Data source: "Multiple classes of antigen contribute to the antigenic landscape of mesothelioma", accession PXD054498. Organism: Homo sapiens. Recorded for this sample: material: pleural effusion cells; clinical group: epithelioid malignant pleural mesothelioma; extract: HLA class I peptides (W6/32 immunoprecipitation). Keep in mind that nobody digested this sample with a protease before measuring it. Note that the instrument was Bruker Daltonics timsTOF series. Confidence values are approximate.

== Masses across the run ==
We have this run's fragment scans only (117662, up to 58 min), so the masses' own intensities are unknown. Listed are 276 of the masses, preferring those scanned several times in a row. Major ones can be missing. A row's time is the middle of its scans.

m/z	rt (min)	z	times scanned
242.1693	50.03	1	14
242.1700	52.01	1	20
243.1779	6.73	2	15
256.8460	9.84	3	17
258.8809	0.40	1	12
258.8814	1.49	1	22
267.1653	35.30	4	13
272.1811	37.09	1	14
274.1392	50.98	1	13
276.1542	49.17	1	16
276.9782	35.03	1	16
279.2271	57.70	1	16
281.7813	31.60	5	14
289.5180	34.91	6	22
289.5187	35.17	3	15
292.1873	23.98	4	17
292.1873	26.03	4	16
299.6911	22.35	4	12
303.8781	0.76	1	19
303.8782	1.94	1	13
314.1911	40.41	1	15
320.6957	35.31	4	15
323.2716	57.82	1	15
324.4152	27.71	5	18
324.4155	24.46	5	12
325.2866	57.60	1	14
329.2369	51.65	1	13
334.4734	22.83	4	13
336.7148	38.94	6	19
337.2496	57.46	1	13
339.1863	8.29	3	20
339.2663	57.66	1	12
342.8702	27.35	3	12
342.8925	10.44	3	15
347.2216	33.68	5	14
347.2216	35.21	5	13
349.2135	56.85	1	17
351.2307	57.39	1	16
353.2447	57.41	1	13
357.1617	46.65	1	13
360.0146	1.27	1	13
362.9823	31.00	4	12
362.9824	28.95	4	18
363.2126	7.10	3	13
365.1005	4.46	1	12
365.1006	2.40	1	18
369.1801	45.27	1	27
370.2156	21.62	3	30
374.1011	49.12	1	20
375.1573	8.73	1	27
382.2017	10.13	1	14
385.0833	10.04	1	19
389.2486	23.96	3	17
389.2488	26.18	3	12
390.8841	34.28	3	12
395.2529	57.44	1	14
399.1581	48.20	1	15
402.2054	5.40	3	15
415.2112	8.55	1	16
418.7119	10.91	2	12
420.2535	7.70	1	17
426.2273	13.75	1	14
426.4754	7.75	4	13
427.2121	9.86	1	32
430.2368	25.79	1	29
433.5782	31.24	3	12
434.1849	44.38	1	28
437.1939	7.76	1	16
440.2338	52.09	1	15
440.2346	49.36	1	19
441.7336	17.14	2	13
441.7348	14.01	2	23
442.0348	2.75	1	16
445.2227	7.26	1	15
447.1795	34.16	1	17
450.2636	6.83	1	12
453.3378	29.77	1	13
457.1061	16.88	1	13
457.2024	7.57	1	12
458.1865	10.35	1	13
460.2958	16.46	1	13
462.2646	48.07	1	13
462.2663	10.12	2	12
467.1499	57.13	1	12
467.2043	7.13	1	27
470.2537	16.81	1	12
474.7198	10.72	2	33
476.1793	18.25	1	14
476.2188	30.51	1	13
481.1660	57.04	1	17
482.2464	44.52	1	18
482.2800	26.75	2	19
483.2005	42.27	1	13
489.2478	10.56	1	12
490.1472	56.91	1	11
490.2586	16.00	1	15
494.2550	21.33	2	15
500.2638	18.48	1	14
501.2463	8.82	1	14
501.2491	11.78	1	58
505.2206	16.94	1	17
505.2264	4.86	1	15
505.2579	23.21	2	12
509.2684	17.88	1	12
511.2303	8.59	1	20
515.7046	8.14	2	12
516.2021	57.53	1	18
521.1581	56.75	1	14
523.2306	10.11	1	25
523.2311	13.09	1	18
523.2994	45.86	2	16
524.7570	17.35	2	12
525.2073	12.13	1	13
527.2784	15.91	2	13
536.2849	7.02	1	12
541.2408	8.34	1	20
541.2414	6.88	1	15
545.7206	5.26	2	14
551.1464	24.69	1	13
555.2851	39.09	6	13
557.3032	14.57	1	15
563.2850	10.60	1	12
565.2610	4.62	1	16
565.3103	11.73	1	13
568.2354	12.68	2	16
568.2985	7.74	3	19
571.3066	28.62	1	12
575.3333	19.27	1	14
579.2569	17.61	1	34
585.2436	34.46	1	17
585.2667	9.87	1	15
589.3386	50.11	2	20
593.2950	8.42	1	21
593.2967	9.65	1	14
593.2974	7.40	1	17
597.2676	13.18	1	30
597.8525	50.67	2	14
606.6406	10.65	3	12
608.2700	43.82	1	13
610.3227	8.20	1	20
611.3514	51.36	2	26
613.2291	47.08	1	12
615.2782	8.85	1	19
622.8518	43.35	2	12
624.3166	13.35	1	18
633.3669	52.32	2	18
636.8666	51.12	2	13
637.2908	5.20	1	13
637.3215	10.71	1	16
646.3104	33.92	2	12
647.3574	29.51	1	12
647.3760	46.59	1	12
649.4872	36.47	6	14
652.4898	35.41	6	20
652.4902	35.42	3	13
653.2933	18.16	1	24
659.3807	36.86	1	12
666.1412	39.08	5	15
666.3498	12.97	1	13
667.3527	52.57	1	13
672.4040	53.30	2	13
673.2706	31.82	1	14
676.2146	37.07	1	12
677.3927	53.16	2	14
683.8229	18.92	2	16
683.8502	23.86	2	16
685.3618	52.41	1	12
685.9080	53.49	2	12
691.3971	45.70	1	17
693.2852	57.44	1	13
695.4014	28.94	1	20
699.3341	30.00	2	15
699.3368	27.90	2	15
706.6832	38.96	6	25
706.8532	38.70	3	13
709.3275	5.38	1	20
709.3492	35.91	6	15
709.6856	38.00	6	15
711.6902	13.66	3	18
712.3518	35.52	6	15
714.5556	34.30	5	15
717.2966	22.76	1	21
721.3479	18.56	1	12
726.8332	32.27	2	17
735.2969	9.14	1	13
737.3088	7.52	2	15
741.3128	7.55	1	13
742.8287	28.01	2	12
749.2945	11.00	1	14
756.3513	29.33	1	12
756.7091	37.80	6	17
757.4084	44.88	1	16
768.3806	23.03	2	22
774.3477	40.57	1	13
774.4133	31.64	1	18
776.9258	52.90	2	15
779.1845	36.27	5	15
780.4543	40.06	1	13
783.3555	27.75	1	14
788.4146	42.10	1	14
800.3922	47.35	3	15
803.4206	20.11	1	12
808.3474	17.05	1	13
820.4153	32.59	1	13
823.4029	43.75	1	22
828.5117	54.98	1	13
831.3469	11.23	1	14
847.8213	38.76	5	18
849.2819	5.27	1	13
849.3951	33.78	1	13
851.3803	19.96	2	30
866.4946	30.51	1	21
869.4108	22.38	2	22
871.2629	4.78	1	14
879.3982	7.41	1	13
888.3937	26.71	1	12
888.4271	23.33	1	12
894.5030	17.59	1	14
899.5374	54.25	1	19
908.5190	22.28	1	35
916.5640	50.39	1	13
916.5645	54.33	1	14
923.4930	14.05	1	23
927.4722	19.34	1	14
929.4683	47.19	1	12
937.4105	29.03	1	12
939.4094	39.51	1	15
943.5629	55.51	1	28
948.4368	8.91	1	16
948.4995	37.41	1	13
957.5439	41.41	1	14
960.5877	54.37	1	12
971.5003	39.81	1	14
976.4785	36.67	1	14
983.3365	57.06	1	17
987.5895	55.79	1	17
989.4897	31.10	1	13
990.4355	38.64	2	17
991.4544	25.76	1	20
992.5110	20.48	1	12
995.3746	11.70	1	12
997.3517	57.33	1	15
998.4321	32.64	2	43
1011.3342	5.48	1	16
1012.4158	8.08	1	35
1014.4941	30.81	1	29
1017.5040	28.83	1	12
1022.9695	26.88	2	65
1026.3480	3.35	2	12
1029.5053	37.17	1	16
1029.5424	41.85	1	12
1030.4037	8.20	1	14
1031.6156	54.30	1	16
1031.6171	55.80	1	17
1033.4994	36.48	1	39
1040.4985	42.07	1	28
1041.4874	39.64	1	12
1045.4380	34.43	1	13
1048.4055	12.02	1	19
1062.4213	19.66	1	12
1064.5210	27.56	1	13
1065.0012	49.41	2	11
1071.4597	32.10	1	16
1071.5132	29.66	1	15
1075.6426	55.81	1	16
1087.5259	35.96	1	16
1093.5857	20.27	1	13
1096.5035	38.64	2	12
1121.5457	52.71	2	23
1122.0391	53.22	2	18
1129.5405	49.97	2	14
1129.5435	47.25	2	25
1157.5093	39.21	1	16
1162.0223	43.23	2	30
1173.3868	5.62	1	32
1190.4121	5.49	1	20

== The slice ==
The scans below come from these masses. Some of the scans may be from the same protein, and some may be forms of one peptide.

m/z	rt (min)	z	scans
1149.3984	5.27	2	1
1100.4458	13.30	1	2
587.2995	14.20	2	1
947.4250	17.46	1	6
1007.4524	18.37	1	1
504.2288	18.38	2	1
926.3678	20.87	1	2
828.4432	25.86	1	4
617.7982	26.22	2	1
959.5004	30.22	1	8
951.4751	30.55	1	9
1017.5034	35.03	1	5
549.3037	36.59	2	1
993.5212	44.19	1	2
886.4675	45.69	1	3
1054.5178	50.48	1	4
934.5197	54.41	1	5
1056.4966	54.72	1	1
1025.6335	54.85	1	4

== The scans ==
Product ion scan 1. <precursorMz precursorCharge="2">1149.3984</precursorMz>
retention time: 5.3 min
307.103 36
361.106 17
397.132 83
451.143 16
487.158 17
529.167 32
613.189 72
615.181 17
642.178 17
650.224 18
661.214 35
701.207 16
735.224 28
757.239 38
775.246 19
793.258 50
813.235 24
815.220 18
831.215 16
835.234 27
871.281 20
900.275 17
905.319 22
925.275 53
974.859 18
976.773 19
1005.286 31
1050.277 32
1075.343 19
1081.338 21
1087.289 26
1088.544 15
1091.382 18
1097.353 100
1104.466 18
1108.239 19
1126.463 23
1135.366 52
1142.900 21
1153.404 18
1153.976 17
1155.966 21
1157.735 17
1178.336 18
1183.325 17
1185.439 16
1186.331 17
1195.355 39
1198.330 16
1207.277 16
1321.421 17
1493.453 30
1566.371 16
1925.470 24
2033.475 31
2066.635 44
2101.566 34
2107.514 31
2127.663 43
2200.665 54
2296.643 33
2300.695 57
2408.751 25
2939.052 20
Matched peaks: nothing assigned
Best hit: unassigned

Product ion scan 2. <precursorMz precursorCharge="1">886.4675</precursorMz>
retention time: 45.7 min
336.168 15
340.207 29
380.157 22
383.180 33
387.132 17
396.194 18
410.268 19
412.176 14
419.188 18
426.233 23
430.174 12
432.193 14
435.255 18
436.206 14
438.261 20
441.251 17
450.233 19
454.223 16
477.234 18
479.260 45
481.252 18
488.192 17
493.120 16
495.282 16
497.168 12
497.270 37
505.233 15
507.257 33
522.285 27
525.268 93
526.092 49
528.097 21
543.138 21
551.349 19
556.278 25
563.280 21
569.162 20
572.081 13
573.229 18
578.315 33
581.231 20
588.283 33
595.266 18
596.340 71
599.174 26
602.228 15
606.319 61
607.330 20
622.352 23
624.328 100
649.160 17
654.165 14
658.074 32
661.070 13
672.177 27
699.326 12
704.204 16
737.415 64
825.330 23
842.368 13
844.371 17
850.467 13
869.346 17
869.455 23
Matched peaks:
* 624.328 = b7
* 525.268 = b6
* 596.340 = a7
* 737.415 = b8
* 606.319 = b7-H2O
* 497.270 = a6
* 507.257 = b6-H2O
* 426.233 = a5
* 869.455 = p-NH3
* 607.330 = b7-H2O M+1
* 454.223 = b5
* 436.206 = b5-H2O
Best hit: GEGPIAVIM 98%
From: Probable ATP-dependent RNA helicase DDX46 (DDX46, Q7L014)

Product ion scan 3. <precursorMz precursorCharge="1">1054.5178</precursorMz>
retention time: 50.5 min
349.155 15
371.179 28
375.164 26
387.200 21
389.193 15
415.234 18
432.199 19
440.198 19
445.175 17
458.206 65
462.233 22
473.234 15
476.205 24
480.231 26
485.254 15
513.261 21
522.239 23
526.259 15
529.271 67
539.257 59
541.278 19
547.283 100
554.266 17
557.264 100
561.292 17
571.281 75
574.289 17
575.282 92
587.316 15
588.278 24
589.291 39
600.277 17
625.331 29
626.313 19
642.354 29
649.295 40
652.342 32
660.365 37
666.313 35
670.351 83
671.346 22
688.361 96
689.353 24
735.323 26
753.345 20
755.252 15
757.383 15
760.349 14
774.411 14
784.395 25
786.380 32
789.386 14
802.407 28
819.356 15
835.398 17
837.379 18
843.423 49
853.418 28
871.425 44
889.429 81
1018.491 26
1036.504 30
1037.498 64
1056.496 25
Matched peaks:
* 547.283 = a5
* 557.264 = b5-H2O
* 688.361 = b6
* 575.282 = b5
* 670.351 = b6-H2O
* 889.429 = b8
* 1037.498 = p-NH3
* 871.425 = b8-H2O
* 649.295 = y5-NH3
* 660.365 = a6
* 666.313 = y5
* 1036.504 = p-H2O
* 802.407 = b7
* 371.179 = b4-H2O
* 480.231 = y4
* 735.323 = y6-H2O
* 375.164 = internal TSW
* 784.395 = b7-H2O
* 689.353 = b6 M+1
* 476.205 = internal TTSW
* 462.233 = y4-H2O
* 671.346 = b6-H2O M+1
* 387.200 = internal SWL
* 753.345 = y6
* 837.379 = y7-NH3
* 389.193 = b4
* 774.411 = a7
Best hit: VTTSWLNSF 99%
From: UBX domain-containing protein 8 (UBXN8, O00124)

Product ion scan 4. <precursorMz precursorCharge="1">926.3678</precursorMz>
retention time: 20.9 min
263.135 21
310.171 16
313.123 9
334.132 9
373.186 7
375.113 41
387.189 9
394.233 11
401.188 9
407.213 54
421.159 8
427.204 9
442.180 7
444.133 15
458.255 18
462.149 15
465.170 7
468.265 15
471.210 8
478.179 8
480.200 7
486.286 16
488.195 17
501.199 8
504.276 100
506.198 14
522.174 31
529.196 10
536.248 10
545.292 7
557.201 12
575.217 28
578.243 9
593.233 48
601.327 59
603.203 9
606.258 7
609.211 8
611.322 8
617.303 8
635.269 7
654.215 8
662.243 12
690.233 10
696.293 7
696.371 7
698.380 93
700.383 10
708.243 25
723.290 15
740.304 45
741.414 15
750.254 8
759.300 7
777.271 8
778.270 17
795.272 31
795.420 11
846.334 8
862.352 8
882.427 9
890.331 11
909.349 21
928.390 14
Matched peaks:
* 593.233 = b6
* 740.304 = y7
* 375.113 = internal SGDD
* 795.272 = b8
* 575.217 = b6-H2O
* 708.243 = b7
* 909.349 = p-NH3
* 488.195 = y5-H2O
* 506.198 = y5
* 690.233 = b7-H2O
* 334.132 = b3
* 478.179 = b5
* 421.159 = b4
* 777.271 = b8-H2O
Best hit: GEFSGDDSL 99%
From: Laminin subunit alpha-4 (LAMA4, Q16363)

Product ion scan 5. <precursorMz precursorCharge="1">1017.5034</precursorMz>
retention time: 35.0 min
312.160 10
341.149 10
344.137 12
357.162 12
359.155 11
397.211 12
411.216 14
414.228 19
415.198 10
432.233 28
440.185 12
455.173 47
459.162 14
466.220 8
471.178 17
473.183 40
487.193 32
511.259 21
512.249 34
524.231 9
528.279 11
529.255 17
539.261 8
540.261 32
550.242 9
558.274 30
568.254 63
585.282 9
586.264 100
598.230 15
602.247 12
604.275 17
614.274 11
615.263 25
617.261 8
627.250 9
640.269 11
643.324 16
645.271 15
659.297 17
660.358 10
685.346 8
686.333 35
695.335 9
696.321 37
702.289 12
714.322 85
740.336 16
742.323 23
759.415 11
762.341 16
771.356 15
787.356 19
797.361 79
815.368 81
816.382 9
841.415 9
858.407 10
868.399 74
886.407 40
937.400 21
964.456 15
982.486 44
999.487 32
Matched peaks:
* 586.264 = b5
* 714.322 = b6
* 815.368 = b7
* 797.361 = b7-H2O
* 868.399 = b8-H2O
* 568.254 = b5-H2O
* 455.173 = b4-H2O
* 886.407 = b8
* 473.183 = b4
* 686.333 = a6
* 999.487 = p-H2O
* 558.274 = a5
* 414.228 = y4-H2O
* 643.324 = y6-NH3
* 344.137 = internal EVD
* 759.415 = y7
* 858.407 = a8
* 816.382 = b7 M+1
Best hit: EEVDLQTAL 99%
From: Probable ATP-dependent RNA helicase DDX46 (DDX46, Q7L014)

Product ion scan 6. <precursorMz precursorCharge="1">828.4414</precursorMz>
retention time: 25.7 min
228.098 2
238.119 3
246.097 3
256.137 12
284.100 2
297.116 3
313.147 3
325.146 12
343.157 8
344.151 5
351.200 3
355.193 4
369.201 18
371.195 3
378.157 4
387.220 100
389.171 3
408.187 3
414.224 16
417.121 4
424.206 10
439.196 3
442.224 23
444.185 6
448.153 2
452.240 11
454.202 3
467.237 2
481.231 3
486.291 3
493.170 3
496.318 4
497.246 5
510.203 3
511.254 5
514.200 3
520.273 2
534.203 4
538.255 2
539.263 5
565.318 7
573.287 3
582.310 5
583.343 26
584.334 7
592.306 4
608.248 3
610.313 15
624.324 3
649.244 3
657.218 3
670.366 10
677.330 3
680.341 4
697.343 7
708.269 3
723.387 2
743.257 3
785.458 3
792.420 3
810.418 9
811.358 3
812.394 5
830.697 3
Matched peaks:
* 387.220 = y4
* 583.343 = y6
* 442.224 = b5
* 414.224 = a5
* 610.313 = b7
* 325.146 = b4-H2O
* 452.240 = internal PVPAS
* 670.366 = y7
* 810.418 = p-H2O
* 343.157 = b4
* 697.343 = b8
* 565.318 = y6-H2O
* 582.310 = a7
* 592.306 = b7-H2O
* 355.193 = internal ASPV
* 486.291 = y5
* 723.387 = y8-H2O
Best hit: SASPVPASL 99%
From: Double-stranded RNA-specific editase 1 (ADARB1, P78563)

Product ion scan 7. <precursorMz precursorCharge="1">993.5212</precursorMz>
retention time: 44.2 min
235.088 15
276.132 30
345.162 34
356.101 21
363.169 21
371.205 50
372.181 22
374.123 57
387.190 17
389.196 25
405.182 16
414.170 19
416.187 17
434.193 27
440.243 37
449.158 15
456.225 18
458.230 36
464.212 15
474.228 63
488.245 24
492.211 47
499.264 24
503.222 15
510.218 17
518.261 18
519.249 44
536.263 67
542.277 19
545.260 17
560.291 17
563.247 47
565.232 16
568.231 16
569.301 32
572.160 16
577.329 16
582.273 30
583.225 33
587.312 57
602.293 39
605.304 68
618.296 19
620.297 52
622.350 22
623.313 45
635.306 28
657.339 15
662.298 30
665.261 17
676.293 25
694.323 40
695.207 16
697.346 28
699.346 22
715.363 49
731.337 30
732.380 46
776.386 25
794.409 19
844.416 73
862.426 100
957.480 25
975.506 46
Matched peaks:
* 862.426 = b8
* 844.416 = b8-H2O
* 605.304 = y5-H2O
* 536.263 = y4
* 587.312 = b6-H2O
* 715.363 = b7-H2O
* 975.506 = p-H2O
* 623.313 = y5
* 519.249 = y4-NH3
* 694.323 = y6
* 440.243 = b5-H2O
* 434.193 = internal ASFQ
* 676.293 = y6-H2O
* 776.386 = y7-NH3
* 389.196 = y3
* 518.261 = y4-H2O
Best hit: ISVASFQEL 99%
From: Max-like protein X (MLX, Q9UH92)

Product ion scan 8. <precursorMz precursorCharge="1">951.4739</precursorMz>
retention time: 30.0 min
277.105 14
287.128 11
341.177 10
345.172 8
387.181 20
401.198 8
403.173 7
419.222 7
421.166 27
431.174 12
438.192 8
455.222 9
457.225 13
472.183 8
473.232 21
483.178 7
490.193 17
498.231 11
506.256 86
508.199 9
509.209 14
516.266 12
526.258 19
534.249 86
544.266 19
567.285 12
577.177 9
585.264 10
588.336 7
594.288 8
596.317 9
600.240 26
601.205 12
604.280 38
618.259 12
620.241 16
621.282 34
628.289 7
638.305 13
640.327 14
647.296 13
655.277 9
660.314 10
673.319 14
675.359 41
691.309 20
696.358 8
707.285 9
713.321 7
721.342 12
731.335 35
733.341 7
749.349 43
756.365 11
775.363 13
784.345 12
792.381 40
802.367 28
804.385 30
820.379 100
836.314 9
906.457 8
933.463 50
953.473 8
Matched peaks:
* 820.379 = b8
* 506.256 = a5
* 534.249 = b5
* 933.463 = p-H2O
* 749.349 = b7
* 675.359 = y7
* 792.381 = a8
* 731.335 = b7-H2O
* 621.282 = b6
* 804.385 = y8
* 802.367 = b8-H2O
* 421.166 = b4
* 387.181 = internal ESGI
* 721.342 = a7
* 287.128 = internal SQA
* 345.172 = internal SGIS
* 401.198 = y4-NH3
* 588.336 = y6
Best hit: FESGISQAL 99%
From: Small ribosomal subunit protein eS7 (RPS7, P62081)

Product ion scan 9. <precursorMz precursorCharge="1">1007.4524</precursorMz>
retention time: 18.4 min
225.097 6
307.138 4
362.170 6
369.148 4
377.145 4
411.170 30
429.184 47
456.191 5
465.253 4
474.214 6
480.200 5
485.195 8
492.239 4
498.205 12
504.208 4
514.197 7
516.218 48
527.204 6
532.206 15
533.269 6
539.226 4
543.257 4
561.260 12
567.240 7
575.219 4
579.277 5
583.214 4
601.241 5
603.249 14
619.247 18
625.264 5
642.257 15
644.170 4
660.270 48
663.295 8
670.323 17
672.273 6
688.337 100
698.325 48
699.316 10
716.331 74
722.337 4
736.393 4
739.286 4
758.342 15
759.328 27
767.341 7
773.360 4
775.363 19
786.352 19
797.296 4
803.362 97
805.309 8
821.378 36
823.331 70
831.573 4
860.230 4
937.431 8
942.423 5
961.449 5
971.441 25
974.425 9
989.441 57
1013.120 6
Matched peaks:
* 688.337 = a7
* 803.362 = b8
* 716.331 = b7
* 823.331 = y7
* 989.441 = p-H2O
* 516.218 = y4
* 698.325 = b7-H2O
* 660.270 = y6
* 429.184 = y3
* 411.170 = y3-H2O
* 775.363 = a8
* 642.257 = y6-H2O
* 603.249 = y5
* 561.260 = b6-H2O
* 498.205 = y4-H2O
* 225.097 = internal SH
* 579.277 = b6
* 369.148 = internal GSSH
* 492.239 = b5
Best hit: AIYGSSHSW 99%
From: Dual oxidase 1 (DUOX1, Q9NRD9) (or a close relative)

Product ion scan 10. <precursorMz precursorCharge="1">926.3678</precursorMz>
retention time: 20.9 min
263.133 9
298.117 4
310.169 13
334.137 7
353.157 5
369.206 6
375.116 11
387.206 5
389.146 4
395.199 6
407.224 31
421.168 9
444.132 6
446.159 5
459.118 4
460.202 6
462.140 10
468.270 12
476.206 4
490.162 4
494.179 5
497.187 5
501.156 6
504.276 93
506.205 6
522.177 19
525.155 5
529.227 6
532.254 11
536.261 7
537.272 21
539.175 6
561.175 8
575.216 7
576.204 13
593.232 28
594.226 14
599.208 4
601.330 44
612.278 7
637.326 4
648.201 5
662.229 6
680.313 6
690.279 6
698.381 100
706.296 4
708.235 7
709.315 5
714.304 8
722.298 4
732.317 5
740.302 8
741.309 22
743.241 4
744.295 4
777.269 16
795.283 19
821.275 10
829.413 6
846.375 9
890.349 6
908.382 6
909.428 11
The same precursor as scan 4 and at about the same time. Shared peaks include that scan's b3, b4, b7, b8, y5 and y7.
Matched peaks:
* 795.283 = b8
* 777.269 = b8-H2O
* 421.168 = b4
* 740.302 = y7
* 334.137 = b3
* 708.235 = b7
* 506.205 = y5
* 722.298 = y7-H2O
Best hit: GEFSGDDSL 99%
From: Laminin subunit alpha-4 (LAMA4, Q16363)

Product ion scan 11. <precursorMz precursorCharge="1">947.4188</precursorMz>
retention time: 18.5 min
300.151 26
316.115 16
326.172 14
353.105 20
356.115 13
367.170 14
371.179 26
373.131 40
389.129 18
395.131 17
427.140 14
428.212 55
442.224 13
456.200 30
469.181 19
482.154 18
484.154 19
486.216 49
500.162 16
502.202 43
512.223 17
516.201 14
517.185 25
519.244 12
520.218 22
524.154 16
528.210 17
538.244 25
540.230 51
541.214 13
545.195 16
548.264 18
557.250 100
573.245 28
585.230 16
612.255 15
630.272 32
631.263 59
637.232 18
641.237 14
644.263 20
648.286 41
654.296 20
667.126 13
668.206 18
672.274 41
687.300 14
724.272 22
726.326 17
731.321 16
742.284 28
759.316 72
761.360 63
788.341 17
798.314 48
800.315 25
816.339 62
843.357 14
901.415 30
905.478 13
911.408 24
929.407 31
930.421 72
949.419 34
Matched peaks:
* 557.250 = b5
* 930.421 = p-NH3
* 759.316 = b7
* 761.360 = y7
* 816.339 = b8
* 631.263 = y6-NH3
* 428.212 = b4
* 540.230 = b5-NH3
* 486.216 = internal LQED
* 798.314 = b8-H2O
* 502.202 = y5-H2O
* 648.286 = y6
* 672.274 = b6
* 373.131 = internal QED
* 630.272 = y6-H2O
* 929.407 = p-H2O
* 742.284 = b7-NH3
* 300.151 = b3
* 520.218 = y5
* 389.129 = internal EDSG
* 788.341 = a8
* 731.321 = a7
Best hit: GELQEDSGL 99%
From: EF-hand domain-containing protein D2 (EFHD2, Q96C19) (or a close relative)

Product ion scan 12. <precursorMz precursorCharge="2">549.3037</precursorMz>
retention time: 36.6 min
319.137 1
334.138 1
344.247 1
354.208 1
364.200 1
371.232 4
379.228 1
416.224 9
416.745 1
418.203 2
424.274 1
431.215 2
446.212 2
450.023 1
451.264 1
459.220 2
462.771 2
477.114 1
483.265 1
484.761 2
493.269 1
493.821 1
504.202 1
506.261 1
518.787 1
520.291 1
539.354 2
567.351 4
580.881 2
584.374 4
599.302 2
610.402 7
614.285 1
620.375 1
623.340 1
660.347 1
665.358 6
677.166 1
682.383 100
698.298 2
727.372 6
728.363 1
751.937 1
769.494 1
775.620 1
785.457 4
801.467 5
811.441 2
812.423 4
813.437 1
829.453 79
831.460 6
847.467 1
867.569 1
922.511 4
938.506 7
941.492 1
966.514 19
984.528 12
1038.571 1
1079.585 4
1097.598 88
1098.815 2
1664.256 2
Matched peaks:
* 682.383 = b6
* 1097.598 = p
* 829.453 = b7
* 966.514 = b8
* 416.224 = y3
* 938.506 = a8
* 665.358 = b6-NH3
* 727.372 = y6
* 801.467 = a7
* 812.423 = b7-NH3
* 371.232 = b3
* 567.351 = b5
* 459.220 = internal PVDF
* 811.441 = b7-H2O
* 539.354 = a5
* 813.437 = b7-NH3 M+1
* 364.200 = y6^2+
* 941.492 = y8
* 728.363 = y6 M+1
* 354.208 = b3-NH3
* 451.264 = b4-NH3
Best hit: RTLPVDFHI 99%
From: Lethal(3)malignant brain tumor-like protein 2 (L3MBTL2, Q969R5)

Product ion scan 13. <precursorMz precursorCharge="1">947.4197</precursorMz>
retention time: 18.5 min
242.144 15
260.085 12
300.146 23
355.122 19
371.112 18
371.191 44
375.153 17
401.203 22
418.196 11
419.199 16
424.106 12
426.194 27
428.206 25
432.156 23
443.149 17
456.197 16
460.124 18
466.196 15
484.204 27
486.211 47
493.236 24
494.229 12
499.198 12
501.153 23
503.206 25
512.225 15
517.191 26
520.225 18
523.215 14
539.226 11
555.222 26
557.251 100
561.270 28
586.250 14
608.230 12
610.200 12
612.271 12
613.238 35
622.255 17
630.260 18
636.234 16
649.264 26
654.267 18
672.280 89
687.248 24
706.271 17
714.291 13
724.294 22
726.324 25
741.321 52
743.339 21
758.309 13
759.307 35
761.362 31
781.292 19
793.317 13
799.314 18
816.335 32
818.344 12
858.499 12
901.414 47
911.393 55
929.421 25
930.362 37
Same precursor as scan 11 and at about the same time. Shared peaks include scan 11's b3, b4, b5, b6, b7, b8, y5 and y7.
Matched peaks:
* 557.251 = b5
* 672.280 = b6
* 741.321 = b7-H2O
* 486.211 = internal LQED
* 371.191 = internal ELQ
* 759.307 = b7
* 816.335 = b8
* 761.362 = y7
* 929.421 = p-H2O
* 428.206 = b4
* 300.146 = b3
* 743.339 = y7-H2O
* 630.260 = y6-H2O
* 654.267 = b6-H2O
* 520.225 = y5
* 799.314 = b8-NH3
* 260.085 = internal DSG
* 539.226 = b5-H2O
Best hit: GELQEDSGL 99%
From: EF-hand domain-containing protein D2 (EFHD2, Q96C19) (or a close relative)

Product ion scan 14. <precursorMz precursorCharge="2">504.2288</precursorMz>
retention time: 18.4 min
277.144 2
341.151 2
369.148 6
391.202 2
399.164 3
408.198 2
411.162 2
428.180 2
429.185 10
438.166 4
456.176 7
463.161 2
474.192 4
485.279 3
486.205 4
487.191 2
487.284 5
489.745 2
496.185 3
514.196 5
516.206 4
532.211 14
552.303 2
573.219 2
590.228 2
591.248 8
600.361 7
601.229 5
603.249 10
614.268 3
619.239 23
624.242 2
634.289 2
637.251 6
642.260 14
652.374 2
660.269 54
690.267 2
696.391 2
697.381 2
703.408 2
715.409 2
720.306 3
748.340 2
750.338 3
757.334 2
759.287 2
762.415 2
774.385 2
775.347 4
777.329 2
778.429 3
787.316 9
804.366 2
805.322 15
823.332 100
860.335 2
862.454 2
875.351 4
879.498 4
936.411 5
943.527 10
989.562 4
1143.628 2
Same neutral mass as scan 9, in a different charge state and at about the same time. The peaks in common include that scan's y3, y5, y6 and y7.
Matched peaks:
* 823.332 = y7
* 660.269 = y6
* 805.322 = y7-H2O
* 642.260 = y6-H2O
* 429.185 = y3
* 603.249 = y5
* 369.148 = internal GSSH
* 936.411 = y8
* 399.164 = internal SSHS
Best hit: AIYGSSHSW 99%
From: Dual oxidase 1 (DUOX1, Q9NRD9) (or a close relative)
Probable co-eluting peptide: KTSGIINKF [z=2] - b5 487.284, b6 600.361, y7 778.429, y8 879.498

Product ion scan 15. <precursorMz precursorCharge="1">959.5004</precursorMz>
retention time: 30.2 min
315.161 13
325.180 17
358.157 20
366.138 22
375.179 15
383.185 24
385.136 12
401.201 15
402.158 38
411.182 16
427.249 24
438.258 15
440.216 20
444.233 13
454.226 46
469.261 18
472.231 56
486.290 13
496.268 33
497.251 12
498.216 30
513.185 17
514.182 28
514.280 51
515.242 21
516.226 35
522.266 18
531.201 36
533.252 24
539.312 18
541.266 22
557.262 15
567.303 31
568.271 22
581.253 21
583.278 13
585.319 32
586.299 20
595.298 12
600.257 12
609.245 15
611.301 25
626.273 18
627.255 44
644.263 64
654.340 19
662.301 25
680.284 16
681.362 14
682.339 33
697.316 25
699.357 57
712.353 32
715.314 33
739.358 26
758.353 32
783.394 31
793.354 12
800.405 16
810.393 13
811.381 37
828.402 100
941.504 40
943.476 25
Matched peaks:
* 828.402 = b8
* 699.357 = b7
* 514.280 = b5
* 402.158 = internal ESAN
* 811.381 = b8-NH3
* 516.226 = y5-NH3
* 682.339 = b7-NH3
* 496.268 = b5-H2O
* 585.319 = b6
* 758.353 = y7-NH3
* 567.303 = b6-H2O
* 662.301 = y6
* 533.252 = y5
* 427.249 = b4
* 515.242 = y5-H2O
* 800.405 = a8
* 401.201 = internal AIES
* 375.179 = y3
* 486.290 = a5
* 810.393 = b8-H2O
Best hit: LAIESANEL 99%
From: Probable ATP-dependent RNA helicase DDX46 (DDX46, Q7L014)

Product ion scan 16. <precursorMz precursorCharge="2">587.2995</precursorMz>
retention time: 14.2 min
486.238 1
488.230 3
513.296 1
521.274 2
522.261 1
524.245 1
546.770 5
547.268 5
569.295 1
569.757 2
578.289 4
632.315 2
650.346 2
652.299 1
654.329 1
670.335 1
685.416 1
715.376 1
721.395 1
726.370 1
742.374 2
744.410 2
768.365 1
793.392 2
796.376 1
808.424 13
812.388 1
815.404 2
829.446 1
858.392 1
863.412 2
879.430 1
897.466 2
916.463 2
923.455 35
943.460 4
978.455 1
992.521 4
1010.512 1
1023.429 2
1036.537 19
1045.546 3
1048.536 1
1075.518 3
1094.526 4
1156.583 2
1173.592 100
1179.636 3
Matched peaks:
* 1173.592 = p
* 923.455 = y8
* 1036.537 = y9
* 578.289 = p-H2O^2+
* 992.521 = b9
* 650.346 = y5
* 652.299 = b6
* 721.395 = y6
* 879.430 = b8
* 524.245 = b5
Best hit: HLDSAQRALY 99%
From: Zinc finger protein 354C (ZNF354C, Q86Y25) (or a close relative)

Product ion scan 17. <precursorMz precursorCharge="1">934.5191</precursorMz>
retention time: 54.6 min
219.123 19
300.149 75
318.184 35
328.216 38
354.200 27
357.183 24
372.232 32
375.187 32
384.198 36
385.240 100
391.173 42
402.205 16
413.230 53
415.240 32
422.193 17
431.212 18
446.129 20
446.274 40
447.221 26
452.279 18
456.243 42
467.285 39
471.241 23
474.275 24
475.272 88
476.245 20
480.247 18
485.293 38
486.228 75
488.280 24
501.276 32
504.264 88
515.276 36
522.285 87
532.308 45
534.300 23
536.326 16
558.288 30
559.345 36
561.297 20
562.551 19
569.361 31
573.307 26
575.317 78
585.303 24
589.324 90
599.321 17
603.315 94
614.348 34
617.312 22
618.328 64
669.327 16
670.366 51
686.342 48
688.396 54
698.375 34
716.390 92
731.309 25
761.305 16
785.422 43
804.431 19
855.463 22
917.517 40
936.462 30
Matched peaks:
* 385.240 = a4
* 716.390 = b7
* 589.324 = a6
* 504.264 = y5-H2O
* 522.285 = y5
* 300.149 = b3
* 688.396 = a7
* 413.230 = b4
* 785.422 = b8-H2O
* 318.184 = y3
* 698.375 = b7-H2O
* 447.221 = internal EGLF
* 617.312 = b6
* 219.123 = y2
* 599.321 = b6-H2O
Best hit: IEGLFGVSL 90%
From: NEDD4-binding protein 1 (N4BP1, O75113)

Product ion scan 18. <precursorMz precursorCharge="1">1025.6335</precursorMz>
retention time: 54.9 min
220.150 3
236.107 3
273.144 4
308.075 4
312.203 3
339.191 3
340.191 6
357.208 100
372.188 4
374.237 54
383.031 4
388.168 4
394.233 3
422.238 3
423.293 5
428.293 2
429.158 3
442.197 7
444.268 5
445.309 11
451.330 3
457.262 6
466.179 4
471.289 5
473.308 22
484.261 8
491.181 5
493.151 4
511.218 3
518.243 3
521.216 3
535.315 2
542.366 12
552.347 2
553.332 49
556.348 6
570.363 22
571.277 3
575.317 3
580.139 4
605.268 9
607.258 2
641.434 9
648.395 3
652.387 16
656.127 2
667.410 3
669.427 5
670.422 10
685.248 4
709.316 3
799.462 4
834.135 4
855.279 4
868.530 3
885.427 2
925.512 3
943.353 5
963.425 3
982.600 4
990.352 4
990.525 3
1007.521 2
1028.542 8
Matched peaks:
* 357.208 = y3
* 374.237 = b3
* 553.332 = y5
* 570.363 = b5
* 473.308 = b4
* 652.387 = y6
* 542.366 = a5
* 445.309 = a4
* 641.434 = a6
* 669.427 = b6
* 799.462 = y7
* 422.238 = internal PVPQ
* 552.347 = b5-H2O
Best hit: IIFVPVPQL 99%
From: Small ribosomal subunit protein eS7 (RPS7, P62081)

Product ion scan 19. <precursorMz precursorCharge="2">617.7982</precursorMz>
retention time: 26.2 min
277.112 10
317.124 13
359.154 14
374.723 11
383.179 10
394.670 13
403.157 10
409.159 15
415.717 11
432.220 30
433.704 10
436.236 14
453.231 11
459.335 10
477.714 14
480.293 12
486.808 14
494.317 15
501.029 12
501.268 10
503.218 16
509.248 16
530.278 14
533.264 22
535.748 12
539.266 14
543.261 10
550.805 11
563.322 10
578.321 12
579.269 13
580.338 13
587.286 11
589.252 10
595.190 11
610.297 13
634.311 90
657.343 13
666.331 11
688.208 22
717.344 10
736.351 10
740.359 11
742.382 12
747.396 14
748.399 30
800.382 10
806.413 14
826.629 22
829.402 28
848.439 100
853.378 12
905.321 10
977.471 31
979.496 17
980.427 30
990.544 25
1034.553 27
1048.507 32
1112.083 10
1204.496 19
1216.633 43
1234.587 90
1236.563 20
Matched peaks:
* 848.439 = y7
* 1234.587 = p
* 634.311 = y5
* 1048.507 = y9
* 977.471 = y8
* 432.220 = y3
* 533.264 = y4
* 503.218 = internal TTHY
* 747.396 = y6
* 415.717 = y7-H2O^2+
Best hit: GEAETITTHYL 99%
From: ER lumen protein-retaining receptor 2 (KDELR2, P33947) (or a close relative)

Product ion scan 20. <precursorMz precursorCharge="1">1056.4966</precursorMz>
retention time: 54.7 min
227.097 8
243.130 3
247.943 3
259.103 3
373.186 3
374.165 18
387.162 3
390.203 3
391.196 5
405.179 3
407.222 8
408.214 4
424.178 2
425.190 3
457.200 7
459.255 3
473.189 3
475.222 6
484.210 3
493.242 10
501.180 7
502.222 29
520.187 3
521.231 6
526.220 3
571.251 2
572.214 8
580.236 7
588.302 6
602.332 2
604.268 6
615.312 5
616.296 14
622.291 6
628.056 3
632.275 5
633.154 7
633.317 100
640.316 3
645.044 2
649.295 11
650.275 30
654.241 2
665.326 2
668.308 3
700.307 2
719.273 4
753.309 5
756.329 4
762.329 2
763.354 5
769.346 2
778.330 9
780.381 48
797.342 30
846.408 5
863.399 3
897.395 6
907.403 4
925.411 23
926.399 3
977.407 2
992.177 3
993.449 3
Matched peaks:
* 633.317 = y5
* 780.381 = y6
* 650.275 = b5
* 797.342 = b6
* 502.222 = internal PEFQ
* 925.411 = b7
* 374.165 = internal EFP
* 616.296 = y5-NH3
* 493.242 = a4
* 407.222 = y3
* 227.097 = internal PE
* 521.231 = b4
* 897.395 = a7
* 763.354 = y6-NH3
* 632.275 = b5-H2O
* 615.312 = y5-H2O
* 907.403 = b7-H2O
* 926.399 = b7 M+1
* 424.178 = b3
* 769.346 = a6
Best hit: FEFPEFQL 99%
From: Small ribosomal subunit protein eS7 (RPS7, P62081)

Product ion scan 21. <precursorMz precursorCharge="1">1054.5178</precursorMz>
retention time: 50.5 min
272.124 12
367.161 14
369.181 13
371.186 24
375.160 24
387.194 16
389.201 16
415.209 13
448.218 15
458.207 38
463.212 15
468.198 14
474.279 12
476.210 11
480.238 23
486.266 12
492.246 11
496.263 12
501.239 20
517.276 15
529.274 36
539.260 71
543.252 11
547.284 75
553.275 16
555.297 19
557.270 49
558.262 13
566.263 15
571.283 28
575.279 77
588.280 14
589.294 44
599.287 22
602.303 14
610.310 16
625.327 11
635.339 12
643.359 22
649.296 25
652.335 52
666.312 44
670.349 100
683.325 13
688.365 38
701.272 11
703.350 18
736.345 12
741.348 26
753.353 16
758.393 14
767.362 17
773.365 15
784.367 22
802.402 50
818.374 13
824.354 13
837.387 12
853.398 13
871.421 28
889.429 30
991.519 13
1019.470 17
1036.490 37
Same precursor as scan 3 and at about the same time. Shared peaks include scan 3's b4, b5, b6, b7, b8, y4, y5 and y6.
Matched peaks:
* 670.349 = b6-H2O
* 575.279 = b5
* 547.284 = a5
* 802.402 = b7
* 557.270 = b5-H2O
* 666.312 = y5
* 688.365 = b6
* 1036.490 = p-H2O
* 889.429 = b8
* 871.421 = b8-H2O
* 649.296 = y5-NH3
* 375.160 = internal TSW
* 371.186 = b4-H2O
* 480.238 = y4
* 501.239 = internal SWLN
* 387.194 = internal SWL
* 753.353 = y6
* 389.201 = b4
* 463.212 = y4-NH3
* 367.161 = y3
* 837.387 = y7-NH3
* 476.210 = internal TTSW
Best hit: VTTSWLNSF 99%
From: UBX domain-containing protein 8 (UBXN8, O00124)

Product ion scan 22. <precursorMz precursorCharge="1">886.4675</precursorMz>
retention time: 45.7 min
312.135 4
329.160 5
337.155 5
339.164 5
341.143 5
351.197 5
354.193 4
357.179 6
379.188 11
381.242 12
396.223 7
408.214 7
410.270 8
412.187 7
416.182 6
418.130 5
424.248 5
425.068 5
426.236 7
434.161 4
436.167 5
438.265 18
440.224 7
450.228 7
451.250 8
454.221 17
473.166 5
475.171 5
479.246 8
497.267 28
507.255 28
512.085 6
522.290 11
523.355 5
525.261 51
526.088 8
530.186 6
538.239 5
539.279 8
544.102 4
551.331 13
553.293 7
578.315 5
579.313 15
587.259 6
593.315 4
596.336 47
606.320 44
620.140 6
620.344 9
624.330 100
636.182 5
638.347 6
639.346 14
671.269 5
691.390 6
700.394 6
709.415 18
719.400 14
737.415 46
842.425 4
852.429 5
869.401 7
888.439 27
The same precursor as scan 2 and at about the same time. Recurring here: scan 2's b5, b6, b7 and b8.
Matched peaks:
* 624.330 = b7
* 525.261 = b6
* 596.336 = a7
* 737.415 = b8
* 606.320 = b7-H2O
* 497.267 = a6
* 507.255 = b6-H2O
* 709.415 = a8
* 454.221 = b5
* 719.400 = b8-H2O
* 381.242 = internal PIAV
* 426.236 = a5
* 700.394 = y7
* 341.143 = b4
Best hit: GEGPIAVIM 80%; LENPAVIM 20%
The evidence is split between these peptides.
From: Probable ATP-dependent RNA helicase DDX46 (DDX46, Q7L014), if the peptide is right

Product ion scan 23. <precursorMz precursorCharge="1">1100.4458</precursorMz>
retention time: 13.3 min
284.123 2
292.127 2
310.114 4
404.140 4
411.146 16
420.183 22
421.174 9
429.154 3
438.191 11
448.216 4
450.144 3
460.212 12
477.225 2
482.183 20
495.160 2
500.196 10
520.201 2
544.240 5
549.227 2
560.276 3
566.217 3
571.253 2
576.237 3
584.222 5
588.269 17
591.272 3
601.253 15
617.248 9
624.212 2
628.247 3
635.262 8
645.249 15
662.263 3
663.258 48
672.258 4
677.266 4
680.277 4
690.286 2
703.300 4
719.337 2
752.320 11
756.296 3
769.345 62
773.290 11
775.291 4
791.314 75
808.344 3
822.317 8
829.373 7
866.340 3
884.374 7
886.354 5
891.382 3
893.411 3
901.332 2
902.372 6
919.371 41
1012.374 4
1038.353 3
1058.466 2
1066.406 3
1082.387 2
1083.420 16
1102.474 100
Matched peaks:
* 791.314 = b7
* 769.345 = y6
* 663.258 = b6
* 919.371 = b8
* 420.183 = y3-H2O
* 482.183 = b5-H2O
* 588.269 = internal PAYQQ
* 411.146 = b4-H2O
* 1083.420 = p-NH3
* 645.249 = b6-H2O
* 601.253 = y4
* 460.212 = internal PAYQ
* 773.290 = b7-H2O
* 752.320 = y6-NH3
* 438.191 = y3
* 500.196 = b5
* 635.262 = a6
* 884.374 = y7
* 584.222 = y4-NH3
* 891.382 = a8
* 429.154 = b4
* 292.127 = y2-H2O
* 284.123 = internal DPA
Best hit: ESDPAYQQY 99%
From: Protein disulfide-isomerase A4 (PDIA4, P13667)

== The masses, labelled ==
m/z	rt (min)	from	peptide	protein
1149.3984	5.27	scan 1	unknown	-
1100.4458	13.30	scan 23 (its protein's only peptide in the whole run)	ESDPAYQQY	PDIA4 (rests on one peptide)
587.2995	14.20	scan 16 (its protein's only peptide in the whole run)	HLDSAQRALY	ZNF354C (or a close relative) (rests on one peptide)
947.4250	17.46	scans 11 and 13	GELQEDSGL	EFHD2 (or a close relative)
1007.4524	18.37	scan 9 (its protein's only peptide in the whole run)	AIYGSSHSW	DUOX1 (or a close relative) (rests on one peptide)
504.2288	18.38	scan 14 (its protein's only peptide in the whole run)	AIYGSSHSW	DUOX1 (or a close relative) (rests on one peptide)
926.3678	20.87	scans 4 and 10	GEFSGDDSL	LAMA4
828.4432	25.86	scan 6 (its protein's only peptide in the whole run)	SASPVPASL	ADARB1 (rests on one peptide)
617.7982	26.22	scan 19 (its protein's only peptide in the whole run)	GEAETITTHYL	KDELR2 (or a close relative) (rests on one peptide)
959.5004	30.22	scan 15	LAIESANEL	DDX46
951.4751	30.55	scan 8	FESGISQAL	RPS7
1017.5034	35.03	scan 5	EEVDLQTAL	DDX46
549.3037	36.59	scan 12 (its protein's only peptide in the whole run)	RTLPVDFHI	L3MBTL2 (rests on one peptide)
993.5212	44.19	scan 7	ISVASFQEL	MLX
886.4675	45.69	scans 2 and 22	GEGPIAVIM	DDX46
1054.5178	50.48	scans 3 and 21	VTTSWLNSF	UBXN8
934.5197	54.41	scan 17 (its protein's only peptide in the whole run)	IEGLFGVSL	N4BP1 (rests on one peptide)
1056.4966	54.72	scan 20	FEFPEFQL	RPS7
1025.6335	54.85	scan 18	IIFVPVPQL	RPS7

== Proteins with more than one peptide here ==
- Scans 2, 5 and 15: 3 peptides of Probable ATP-dependent RNA helicase DDX46 (DDX46, Q7L014). These scans cover residues 299-307, 443-451 and 988-996 of its 1031 residues. Scan 22 may belong here too.
- Scans 8, 18 and 20: 3 peptides of Small ribosomal subunit protein eS7 (RPS7, P62081). These scans cover residues 19-27, 61-69 and 187-194 of its 194 residues.